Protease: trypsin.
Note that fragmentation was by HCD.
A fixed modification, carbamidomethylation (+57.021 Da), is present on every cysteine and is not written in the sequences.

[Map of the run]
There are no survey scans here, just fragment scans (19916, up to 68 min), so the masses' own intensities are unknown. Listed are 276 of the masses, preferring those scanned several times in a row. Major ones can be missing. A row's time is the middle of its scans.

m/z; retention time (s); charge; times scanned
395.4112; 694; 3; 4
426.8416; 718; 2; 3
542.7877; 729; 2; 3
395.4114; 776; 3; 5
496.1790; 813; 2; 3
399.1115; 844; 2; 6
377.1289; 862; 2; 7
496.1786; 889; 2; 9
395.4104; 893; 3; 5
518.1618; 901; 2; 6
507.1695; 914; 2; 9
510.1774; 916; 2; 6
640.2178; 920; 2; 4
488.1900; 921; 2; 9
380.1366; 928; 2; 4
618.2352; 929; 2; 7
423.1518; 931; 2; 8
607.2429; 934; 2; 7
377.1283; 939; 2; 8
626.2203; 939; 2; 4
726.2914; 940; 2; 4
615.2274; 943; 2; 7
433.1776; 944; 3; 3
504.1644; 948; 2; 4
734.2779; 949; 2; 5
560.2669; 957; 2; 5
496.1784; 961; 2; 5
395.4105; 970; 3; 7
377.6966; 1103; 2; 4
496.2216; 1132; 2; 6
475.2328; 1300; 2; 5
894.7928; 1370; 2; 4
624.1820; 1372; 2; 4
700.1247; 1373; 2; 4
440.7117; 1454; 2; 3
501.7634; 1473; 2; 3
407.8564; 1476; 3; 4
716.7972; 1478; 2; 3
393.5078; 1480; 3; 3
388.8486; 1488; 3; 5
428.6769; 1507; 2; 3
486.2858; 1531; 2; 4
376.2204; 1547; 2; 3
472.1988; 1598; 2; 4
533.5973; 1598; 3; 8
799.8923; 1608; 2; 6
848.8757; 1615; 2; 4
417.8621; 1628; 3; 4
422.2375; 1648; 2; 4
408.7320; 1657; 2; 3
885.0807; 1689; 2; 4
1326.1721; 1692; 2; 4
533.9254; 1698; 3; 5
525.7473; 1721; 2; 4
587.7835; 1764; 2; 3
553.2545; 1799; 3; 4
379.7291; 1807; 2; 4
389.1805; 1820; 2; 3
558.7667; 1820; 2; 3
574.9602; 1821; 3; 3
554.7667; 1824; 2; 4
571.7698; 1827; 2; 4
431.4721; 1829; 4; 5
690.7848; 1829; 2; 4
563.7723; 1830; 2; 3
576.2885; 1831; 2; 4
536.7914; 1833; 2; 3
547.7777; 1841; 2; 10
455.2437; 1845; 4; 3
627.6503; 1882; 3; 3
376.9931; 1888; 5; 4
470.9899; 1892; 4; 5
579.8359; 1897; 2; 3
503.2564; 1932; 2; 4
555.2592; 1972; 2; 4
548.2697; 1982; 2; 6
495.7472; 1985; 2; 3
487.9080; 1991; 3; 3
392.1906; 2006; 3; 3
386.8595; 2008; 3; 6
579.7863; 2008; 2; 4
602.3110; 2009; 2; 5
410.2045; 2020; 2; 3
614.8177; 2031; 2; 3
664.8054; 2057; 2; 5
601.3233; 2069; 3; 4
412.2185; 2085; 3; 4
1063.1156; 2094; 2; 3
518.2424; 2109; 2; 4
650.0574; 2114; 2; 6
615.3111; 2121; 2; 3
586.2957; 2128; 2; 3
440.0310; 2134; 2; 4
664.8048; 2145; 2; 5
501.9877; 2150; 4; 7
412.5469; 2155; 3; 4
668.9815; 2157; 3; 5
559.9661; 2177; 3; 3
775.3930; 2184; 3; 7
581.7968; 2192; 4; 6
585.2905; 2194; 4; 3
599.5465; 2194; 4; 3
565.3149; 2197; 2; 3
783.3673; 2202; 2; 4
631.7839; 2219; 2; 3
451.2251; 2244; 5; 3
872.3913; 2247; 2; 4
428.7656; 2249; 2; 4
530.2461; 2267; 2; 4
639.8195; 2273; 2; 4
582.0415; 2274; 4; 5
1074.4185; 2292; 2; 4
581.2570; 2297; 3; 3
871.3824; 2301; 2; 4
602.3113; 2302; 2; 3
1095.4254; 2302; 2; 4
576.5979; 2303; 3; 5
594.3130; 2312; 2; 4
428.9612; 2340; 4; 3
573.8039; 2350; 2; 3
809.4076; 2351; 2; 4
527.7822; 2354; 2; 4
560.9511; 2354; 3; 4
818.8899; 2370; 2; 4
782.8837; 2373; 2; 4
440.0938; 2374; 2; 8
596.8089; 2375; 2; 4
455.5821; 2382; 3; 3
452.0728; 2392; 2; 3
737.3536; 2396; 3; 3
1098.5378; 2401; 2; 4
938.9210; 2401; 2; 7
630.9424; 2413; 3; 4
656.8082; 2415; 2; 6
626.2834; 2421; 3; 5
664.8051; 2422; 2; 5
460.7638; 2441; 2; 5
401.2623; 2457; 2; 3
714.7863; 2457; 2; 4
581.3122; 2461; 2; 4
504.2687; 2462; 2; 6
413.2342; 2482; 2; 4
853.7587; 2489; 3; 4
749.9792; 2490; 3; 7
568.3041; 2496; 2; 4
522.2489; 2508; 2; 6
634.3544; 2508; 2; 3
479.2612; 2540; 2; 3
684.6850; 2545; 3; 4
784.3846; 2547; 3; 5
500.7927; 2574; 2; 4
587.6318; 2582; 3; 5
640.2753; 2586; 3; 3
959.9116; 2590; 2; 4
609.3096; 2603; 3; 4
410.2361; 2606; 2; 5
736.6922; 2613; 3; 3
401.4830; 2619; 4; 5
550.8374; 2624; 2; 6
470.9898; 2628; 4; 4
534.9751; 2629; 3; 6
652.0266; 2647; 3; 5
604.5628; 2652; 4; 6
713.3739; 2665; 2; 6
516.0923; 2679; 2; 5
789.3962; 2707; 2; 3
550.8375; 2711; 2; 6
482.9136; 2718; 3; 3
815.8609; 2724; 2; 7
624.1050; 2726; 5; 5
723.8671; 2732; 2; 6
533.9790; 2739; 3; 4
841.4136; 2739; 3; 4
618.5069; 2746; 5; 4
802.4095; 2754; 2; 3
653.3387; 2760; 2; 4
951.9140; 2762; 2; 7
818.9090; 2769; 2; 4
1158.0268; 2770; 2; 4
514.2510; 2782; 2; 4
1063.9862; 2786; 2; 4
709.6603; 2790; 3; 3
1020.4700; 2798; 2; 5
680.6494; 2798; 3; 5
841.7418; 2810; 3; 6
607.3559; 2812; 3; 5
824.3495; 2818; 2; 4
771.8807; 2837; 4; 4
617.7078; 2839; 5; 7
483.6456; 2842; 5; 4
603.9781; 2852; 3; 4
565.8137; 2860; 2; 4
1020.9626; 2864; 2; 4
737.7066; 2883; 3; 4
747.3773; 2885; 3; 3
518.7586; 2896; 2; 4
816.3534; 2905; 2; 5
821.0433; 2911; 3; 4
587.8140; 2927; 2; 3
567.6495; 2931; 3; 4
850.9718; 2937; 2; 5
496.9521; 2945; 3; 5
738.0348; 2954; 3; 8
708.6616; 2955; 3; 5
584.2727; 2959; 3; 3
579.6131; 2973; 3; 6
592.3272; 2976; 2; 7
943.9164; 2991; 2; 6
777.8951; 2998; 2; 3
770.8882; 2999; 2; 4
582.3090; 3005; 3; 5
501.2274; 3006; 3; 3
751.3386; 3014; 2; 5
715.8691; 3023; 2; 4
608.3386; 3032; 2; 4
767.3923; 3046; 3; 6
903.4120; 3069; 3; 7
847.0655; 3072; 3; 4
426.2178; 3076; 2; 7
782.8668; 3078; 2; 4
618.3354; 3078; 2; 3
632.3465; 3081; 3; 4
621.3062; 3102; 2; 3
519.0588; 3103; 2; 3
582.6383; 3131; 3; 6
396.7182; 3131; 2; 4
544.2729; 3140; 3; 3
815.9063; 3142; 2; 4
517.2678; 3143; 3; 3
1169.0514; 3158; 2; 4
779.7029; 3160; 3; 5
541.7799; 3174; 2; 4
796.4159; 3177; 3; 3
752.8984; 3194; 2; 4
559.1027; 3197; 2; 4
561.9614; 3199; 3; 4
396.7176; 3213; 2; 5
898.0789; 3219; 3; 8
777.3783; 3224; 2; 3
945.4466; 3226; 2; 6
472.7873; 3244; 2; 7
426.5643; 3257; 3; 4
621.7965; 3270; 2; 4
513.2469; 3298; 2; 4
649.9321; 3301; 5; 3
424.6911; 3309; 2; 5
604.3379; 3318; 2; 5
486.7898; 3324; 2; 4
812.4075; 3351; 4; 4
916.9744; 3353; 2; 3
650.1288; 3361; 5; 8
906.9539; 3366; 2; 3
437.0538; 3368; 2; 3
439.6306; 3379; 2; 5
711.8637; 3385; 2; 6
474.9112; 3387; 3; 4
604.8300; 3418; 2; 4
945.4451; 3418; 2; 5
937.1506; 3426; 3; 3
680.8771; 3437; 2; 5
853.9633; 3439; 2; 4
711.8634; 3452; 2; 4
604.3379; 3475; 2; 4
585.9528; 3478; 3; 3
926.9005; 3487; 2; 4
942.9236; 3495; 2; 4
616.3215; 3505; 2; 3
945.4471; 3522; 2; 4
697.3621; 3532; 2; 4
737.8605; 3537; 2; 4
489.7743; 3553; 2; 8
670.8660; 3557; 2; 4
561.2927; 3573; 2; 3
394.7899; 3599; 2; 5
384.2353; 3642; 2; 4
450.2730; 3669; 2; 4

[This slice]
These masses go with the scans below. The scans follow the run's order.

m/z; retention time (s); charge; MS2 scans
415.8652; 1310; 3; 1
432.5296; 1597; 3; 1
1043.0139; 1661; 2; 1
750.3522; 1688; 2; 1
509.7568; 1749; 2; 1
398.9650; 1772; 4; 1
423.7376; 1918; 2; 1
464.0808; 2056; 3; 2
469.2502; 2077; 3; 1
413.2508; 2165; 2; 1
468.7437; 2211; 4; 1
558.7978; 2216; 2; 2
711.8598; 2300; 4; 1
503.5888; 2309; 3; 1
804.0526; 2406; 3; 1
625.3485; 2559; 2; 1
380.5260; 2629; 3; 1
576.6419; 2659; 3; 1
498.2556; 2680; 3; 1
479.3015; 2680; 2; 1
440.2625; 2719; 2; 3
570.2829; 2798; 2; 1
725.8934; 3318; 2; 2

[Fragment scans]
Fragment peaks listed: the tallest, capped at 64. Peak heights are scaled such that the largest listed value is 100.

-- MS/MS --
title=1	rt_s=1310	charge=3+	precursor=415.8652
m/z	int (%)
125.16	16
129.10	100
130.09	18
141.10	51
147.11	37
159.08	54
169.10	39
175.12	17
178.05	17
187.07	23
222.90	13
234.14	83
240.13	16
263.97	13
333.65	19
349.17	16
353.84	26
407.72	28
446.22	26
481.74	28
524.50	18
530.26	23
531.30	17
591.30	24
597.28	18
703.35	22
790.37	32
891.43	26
Fragment annotation: 147.11 [y1], 531.30 [y4], 703.35 [y6], 790.37 [y7], 891.43 [y8], 446.22 [y8^2], 481.74 [y9^2], 530.26 [y10^2], 353.84 [y10^3], 187.07 [b2], 129.10 [y1-H2O], 130.09 [y1-NH3], 159.08 [a2], 240.13 [APA internal]
Ranked matches:
* DAPATSGDNNRK (99%)

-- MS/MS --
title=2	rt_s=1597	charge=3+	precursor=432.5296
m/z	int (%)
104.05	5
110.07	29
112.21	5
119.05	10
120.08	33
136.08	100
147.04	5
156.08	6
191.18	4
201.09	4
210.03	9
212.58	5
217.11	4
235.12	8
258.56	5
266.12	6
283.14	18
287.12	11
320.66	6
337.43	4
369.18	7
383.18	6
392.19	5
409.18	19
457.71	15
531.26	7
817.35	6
Fragment annotation: none
Ranked matches: no peptide assigned

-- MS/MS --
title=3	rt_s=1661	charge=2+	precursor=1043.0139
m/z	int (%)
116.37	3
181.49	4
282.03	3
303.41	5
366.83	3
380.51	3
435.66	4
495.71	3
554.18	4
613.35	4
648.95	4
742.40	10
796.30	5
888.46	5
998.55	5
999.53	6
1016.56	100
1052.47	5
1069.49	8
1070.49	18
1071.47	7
Fragment annotation: none
Ranked matches: none found

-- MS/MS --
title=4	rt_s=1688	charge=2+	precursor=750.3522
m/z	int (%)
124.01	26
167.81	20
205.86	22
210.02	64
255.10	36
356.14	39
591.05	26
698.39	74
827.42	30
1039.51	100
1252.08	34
Fragment annotation: 698.39 [y6], 827.42 [y7], 1039.51 [y9], 255.10 [b2-H2O], 356.14 [b3-H2O]
Ranked matches:
* (+42.01)-TETSPDEPSPNRK (90%)

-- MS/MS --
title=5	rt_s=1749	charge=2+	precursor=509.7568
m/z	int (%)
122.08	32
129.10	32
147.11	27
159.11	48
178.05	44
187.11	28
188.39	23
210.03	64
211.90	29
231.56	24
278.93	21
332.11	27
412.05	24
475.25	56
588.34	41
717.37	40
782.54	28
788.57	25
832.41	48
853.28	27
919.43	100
Fragment annotation: 147.11 [y1], 475.25 [y4], 588.34 [y5], 717.37 [y6], 832.41 [y7], 919.43 [y8], 187.11 [b2], 129.10 [y1-H2O], 159.11 [a2], 332.11 [SDE internal]
Ranked matches:
* VSDELAQEK (99%)

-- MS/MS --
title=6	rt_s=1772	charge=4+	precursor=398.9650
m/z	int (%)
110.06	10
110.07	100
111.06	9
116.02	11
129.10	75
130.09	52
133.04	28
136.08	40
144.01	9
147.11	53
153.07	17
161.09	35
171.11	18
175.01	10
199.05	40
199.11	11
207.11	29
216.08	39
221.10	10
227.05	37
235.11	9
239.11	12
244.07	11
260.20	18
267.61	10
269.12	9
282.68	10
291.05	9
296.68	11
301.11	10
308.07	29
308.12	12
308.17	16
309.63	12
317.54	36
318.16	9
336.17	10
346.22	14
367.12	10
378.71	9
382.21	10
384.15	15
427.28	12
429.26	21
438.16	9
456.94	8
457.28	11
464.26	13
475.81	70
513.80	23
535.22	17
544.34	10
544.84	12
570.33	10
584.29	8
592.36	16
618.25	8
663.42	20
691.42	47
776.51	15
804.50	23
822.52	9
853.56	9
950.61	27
Fragment annotation: 147.11 [y1], 260.20 [y2], 853.56 [y7], 427.28 [y7^2], 950.61 [y8], 475.81 [y8^2], 317.54 [y8^3], 544.34 [y9^2], 429.26 [y11^3], 308.07 [b2], 129.10 [y1-H2O], 130.09 [y1-NH3], 244.07 [b2-CH4SO], 133.04 [a1], 318.16 [PTH-H2O internal], 336.17 [PTH internal], 592.36 [PQRPL internal], 691.42 [PQRPLV internal], 110.07 [imm H], 544.84 [y9^2 13C]
Ranked matches:
* CM(+15.99)PTHPQRPLVLK (99%)

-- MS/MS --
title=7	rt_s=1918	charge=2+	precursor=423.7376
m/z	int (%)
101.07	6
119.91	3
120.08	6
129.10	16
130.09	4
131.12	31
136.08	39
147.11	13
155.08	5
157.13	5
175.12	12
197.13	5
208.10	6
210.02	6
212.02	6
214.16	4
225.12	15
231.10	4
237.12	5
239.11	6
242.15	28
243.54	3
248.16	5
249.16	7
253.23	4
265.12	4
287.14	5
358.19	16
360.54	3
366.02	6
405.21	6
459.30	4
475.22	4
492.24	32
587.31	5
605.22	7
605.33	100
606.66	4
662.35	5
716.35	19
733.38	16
Fragment annotation: 175.12 [y1], 405.21 [y3], 492.24 [y4], 605.33 [y5], 733.38 [y6], 242.15 [b2], 287.14 [y2-NH3], 587.31 [y5-H2O], 716.35 [y6-NH3], 358.19 [y6-H2O^2], 225.12 [b2-NH3], 214.16 [a2], 231.10 [TE internal], 101.07 [imm Q]
Ranked matches:
* LQLSTER (90%)

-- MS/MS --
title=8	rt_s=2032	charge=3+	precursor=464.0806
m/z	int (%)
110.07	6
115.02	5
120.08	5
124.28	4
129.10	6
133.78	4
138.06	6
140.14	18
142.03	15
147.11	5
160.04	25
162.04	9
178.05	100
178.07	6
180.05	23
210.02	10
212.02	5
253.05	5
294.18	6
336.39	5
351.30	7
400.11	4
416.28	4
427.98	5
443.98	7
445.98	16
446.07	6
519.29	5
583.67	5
Fragment annotation: none
Ranked matches: not identified

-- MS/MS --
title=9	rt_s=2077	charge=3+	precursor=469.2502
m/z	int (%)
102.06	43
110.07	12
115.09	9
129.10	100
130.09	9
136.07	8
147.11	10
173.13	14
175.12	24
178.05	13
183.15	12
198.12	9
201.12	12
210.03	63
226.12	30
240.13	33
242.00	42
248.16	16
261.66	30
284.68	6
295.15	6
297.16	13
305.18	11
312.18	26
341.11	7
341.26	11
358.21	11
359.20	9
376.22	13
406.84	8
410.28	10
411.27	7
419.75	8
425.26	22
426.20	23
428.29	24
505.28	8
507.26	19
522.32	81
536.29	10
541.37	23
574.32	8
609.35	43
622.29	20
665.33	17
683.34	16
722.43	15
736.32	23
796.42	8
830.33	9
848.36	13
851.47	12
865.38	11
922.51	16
Fragment annotation: 147.11 [y1], 248.16 [y2], 376.22 [y3], 507.26 [y4], 622.29 [y5], 736.32 [y6], 865.38 [y7], 341.26 [b3], 428.29 [b4], 541.37 [b5], 129.10 [y1-H2O], 130.09 [y1-NH3], 358.21 [y3-H2O], 359.20 [y3-NH3], 410.28 [b4-H2O], 102.06 [imm E]
Ranked matches:
* KLVSIENDMQTK (99%)

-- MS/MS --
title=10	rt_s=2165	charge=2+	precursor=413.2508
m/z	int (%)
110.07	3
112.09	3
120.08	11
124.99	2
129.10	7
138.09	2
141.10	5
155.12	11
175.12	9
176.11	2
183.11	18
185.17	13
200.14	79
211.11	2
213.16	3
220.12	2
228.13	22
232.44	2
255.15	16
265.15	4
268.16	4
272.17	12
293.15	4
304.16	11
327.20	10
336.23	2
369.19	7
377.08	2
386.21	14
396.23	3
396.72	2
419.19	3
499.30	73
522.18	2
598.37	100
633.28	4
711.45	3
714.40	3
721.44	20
Fragment annotation: 175.12 [y1], 272.17 [y2], 386.21 [y3], 499.30 [y4], 598.37 [y5], 711.45 [y6], 228.13 [b2], 327.20 [b3], 255.15 [y2-NH3], 369.19 [y3-NH3], 211.11 [b2-NH3], 200.14 [a2], 185.17 [LV-CO internal], 213.16 [LV internal], 112.09 [imm R-NH3]
Ranked matches:
* NLVLNPR (99%)

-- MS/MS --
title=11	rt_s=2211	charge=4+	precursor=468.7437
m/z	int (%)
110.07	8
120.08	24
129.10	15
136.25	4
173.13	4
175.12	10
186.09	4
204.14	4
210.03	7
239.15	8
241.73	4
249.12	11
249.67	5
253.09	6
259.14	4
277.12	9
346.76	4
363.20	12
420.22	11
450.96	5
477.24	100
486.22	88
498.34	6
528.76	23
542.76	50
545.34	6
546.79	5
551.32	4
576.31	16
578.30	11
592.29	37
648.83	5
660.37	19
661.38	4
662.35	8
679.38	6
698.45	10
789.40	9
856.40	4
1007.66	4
Fragment annotation: 175.12 [y1], 363.20 [y3], 420.22 [y4], 477.24 [y5], 576.31 [y6], 856.40 [b7], 486.22 [b8^2], 542.76 [b9^2], 592.29 [b10^2], 648.83 [b11^2], 259.14 [y2-NH3], 253.09 [HD internal], 110.07 [imm H]
Ranked matches:
* M(+15.99)DKSQIHDIVLVGGSTR (90%)

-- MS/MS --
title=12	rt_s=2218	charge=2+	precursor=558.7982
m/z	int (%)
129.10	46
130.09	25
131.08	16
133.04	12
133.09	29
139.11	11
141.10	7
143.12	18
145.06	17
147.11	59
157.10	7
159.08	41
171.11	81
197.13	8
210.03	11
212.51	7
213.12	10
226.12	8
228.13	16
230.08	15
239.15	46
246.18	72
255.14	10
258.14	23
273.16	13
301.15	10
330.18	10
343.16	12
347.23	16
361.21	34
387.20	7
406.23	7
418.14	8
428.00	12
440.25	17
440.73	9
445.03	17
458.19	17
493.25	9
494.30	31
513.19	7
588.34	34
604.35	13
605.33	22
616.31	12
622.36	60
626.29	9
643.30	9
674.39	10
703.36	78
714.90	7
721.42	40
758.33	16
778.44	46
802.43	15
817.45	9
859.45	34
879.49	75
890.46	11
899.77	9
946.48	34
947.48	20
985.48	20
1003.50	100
Fragment annotation: 147.11 [y1], 246.18 [y2], 361.21 [y3], 588.34 [y5], 703.36 [y6], 802.43 [y7], 859.45 [y8], 946.48 [y9], 1003.50 [y10], 171.11 [b2], 258.14 [b3], 643.30 [b7], 129.10 [y1-H2O], 130.09 [y1-NH3], 985.48 [y10-H2O], 493.25 [y10-H2O^2], 626.29 [b7-NH3], 143.12 [a2], 145.06 [GS internal], 157.10 [GV internal], 228.13 [NI internal], 230.08 [DN internal], 301.15 [GSGV internal], 343.16 [DNI internal], 458.19 [DNID internal]
Ranked matches:
* IGSGVDNIDVK (99%)

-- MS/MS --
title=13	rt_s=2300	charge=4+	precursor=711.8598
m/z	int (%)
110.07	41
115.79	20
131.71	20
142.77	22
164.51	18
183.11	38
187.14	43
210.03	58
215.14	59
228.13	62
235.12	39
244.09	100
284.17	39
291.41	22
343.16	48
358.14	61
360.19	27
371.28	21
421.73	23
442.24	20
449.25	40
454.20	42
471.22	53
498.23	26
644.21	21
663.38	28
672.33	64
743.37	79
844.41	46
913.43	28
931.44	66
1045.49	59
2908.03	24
Fragment annotation: 284.17 [y2], 442.24 [y4], 672.33 [y6], 743.37 [y7], 844.41 [y8], 931.44 [y9], 1045.49 [y10], 228.13 [b2], 343.16 [b3], 471.22 [b4], 913.43 [y9-H2O], 454.20 [b4-NH3], 187.14 [IT-CO internal], 215.14 [IT internal], 235.12 [PH internal], 244.09 [DQ internal], 358.14 [NDQ internal], 449.25 [ITPH internal], 110.07 [imm H]
Ranked matches:
* INDQITITPHIPN(+0.98)RNANSTATESAHK (45%)
* INDQITITPHIPNRN(+0.98)ANSTATESAHK (30%)
* INDQITITPHIPNRNAN(+0.98)STATESAHK (5%)

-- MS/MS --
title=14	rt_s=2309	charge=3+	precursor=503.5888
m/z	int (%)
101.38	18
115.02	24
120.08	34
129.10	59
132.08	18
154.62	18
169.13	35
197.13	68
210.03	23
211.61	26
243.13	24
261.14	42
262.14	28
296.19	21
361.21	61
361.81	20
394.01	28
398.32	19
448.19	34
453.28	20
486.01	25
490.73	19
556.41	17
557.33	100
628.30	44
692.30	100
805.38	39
Fragment annotation: 262.14 [y2], 361.21 [y3], 557.33 [y5], 448.19 [b4], 692.30 [b6], 805.38 [b7], 129.10 [y1-H2O], 169.13 [PV-CO internal], 197.13 [PV internal], 296.19 [PVV internal], 120.08 [imm F]
Ranked matches:
* KM(+15.99)DGPFIM(+15.99)PVVDK (99%)

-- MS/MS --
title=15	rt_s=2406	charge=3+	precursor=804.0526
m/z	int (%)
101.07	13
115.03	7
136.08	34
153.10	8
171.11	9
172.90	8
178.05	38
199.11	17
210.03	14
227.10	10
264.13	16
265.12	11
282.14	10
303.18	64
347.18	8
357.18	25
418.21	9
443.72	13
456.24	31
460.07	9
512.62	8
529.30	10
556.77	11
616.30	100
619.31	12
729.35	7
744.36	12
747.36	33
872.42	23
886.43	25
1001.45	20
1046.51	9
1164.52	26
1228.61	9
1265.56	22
Fragment annotation: 303.18 [y2], 418.21 [y3], 616.30 [y5], 744.36 [y6], 872.42 [y7], 1001.45 [y8], 1164.52 [y9], 1265.56 [y10], 199.11 [b2], 357.18 [b4], 456.24 [b5], 619.31 [b6], 747.36 [b7], 1046.51 [b10], 729.35 [b7-H2O], 1228.61 [b12-H2O], 171.11 [a2], 265.12 [TY internal], 101.07 [imm Q], 136.08 [imm Y]
Ranked matches:
* PTSAVYQPTTVTYEQQPTDQR (99%)

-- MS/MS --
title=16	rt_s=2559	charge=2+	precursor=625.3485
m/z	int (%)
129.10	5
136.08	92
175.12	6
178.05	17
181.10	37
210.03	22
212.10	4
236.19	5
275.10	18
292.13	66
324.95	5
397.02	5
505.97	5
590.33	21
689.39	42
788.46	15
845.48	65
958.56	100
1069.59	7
Fragment annotation: 175.12 [y1], 590.33 [y6], 689.39 [y7], 788.46 [y8], 845.48 [y9], 958.56 [y10], 292.13 [b2], 1069.59 [y11-NH3], 275.10 [b2-NH3], 136.08 [imm Y]
Ranked matches:
* YQLGVVTSAGVR (99%)

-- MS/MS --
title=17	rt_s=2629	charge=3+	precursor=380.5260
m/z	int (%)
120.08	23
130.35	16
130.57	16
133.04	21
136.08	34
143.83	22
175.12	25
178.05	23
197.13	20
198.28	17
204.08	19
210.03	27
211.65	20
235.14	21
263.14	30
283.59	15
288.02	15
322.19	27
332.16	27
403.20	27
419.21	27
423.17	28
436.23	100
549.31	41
Fragment annotation: 175.12 [y1], 322.19 [y2], 436.23 [y3], 549.31 [y4], 263.14 [b2], 423.17 [b3], 419.21 [y3-NH3], 235.14 [a2], 120.08 [imm F], 133.04 [imm C(cam)], 136.08 [imm Y]
Ranked matches:
* VYCAPLNFR (99%)

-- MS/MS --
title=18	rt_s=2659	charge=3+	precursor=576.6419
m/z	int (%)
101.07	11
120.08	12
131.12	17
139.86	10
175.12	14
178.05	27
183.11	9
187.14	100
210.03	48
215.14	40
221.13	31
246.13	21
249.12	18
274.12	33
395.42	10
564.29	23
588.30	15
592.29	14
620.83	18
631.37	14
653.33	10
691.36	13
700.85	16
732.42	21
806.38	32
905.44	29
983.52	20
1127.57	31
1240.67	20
Fragment annotation: 175.12 [y1], 631.37 [y5], 732.42 [y6], 983.52 [y9], 1127.57 [y11], 564.29 [y11^2], 1240.67 [y12], 620.83 [y12^2], 700.85 [y13^2], 215.14 [b2], 187.14 [a2], 246.13 [LC-CO internal], 274.12 [LC internal]
Ranked matches:
* TILCIGSGGHTTELLR (99%)

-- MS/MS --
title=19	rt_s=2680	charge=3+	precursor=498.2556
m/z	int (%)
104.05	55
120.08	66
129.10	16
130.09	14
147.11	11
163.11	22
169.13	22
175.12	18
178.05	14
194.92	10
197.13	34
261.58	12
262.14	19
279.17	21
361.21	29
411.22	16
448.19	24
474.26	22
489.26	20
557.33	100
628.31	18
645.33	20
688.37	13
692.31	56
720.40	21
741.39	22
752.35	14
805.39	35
Compared with scan 14, the neutral mass is about 16.00 Da lighter. The peaks in common include scan 14's b4, b6, b7, y2, y3 and y5.
Fragment annotation: 147.11 [y1], 262.14 [y2], 361.21 [y3], 557.33 [y5], 279.17 [y5^2], 688.37 [y6], 448.19 [b4], 692.31 [b6], 805.39 [b7], 129.10 [y1-H2O], 130.09 [y1-NH3], 628.31 [b6-CH4SO], 741.39 [b7-CH4SO], 169.13 [PV-CO internal], 197.13 [PV internal], 411.22 [PVVD internal], 104.05 [imm M], 120.08 [imm F]
Ranked matches:
* KM(+15.99)DGPFIMPVVDK (99%)

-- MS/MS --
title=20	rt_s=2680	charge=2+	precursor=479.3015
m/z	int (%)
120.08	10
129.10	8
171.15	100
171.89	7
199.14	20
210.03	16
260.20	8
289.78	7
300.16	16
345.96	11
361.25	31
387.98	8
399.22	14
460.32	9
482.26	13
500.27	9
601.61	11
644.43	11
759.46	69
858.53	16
Fragment annotation: 260.20 [y2], 361.25 [y3], 460.32 [y4], 644.43 [y6], 759.46 [y7], 858.53 [y8], 199.14 [b2], 129.10 [y1-H2O], 171.15 [a2], 300.16 [DAL internal], 399.22 [VDAL internal]
Ranked matches:
* VVDALVTLK (99%)

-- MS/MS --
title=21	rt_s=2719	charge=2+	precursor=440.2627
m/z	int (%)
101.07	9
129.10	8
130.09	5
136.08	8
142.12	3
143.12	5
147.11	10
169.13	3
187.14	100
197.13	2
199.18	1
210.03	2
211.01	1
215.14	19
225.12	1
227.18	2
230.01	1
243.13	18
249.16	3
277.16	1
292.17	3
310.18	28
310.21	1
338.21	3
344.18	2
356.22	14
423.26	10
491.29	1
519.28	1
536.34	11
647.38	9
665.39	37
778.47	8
Fragment annotation: 147.11 [y1], 310.18 [y2], 423.26 [y3], 536.34 [y4], 665.39 [y5], 778.47 [y6], 215.14 [b2], 344.18 [b3], 129.10 [y1-H2O], 130.09 [y1-NH3], 292.17 [y2-H2O], 647.38 [y5-H2O], 197.13 [b2-H2O], 187.14 [a2], 199.18 [LL-CO internal], 225.12 [LE-H2O internal], 227.18 [LL internal], 243.13 [LE internal], 249.16 [LY-CO internal], 277.16 [LY internal], 338.21 [LEL-H2O internal], 356.22 [LEL internal], 519.28 [ELLY internal], 136.08 [imm Y]
Ranked matches:
* TLELLYK (99%)

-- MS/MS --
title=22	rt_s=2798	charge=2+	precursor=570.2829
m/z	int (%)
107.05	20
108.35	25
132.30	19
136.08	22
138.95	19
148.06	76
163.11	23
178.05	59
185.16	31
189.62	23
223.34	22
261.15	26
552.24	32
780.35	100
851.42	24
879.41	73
Fragment annotation: none
Ranked matches: unassigned

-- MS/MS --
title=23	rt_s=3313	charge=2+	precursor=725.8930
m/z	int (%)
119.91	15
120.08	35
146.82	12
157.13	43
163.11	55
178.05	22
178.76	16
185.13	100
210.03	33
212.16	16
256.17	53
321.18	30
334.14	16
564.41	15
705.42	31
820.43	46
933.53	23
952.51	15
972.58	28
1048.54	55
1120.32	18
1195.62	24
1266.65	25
Fragment annotation: 321.18 [y3], 705.42 [y7], 820.43 [y8], 933.53 [y9], 1048.54 [y10], 1195.62 [y11], 1266.65 [y12], 185.13 [b2], 256.17 [b3], 157.13 [a2], 334.14 [AFD internal], 120.08 [imm F]
Ranked matches:
* IAAFDLDGTLISSK (99%)

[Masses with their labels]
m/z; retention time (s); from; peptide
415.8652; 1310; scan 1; DAPATSGDNNRK
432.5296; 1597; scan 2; unknown
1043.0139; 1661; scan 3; unknown
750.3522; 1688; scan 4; (+42.01)-TETSPDEPSPNRK
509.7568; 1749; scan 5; VSDELAQEK
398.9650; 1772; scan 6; CM(+15.99)PTHPQRPLVLK
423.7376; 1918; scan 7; LQLSTER
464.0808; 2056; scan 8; unknown
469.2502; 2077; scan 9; KLVSIENDMQTK
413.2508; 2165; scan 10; NLVLNPR
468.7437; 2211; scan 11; M(+15.99)DKSQIHDIVLVGGSTR
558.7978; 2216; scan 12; IGSGVDNIDVK
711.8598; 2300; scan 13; INDQITITPHIPN(+0.98)RNANSTATESAHK (uncertain)
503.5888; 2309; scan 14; KM(+15.99)DGPFIM(+15.99)PVVDK
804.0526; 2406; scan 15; PTSAVYQPTTVTYEQQPTDQR
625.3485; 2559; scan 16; YQLGVVTSAGVR
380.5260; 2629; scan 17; VYCAPLNFR
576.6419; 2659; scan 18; TILCIGSGGHTTELLR
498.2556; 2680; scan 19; KM(+15.99)DGPFIMPVVDK
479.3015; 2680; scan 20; VVDALVTLK
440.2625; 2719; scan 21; TLELLYK
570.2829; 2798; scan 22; unknown
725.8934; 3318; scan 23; IAAFDLDGTLISSK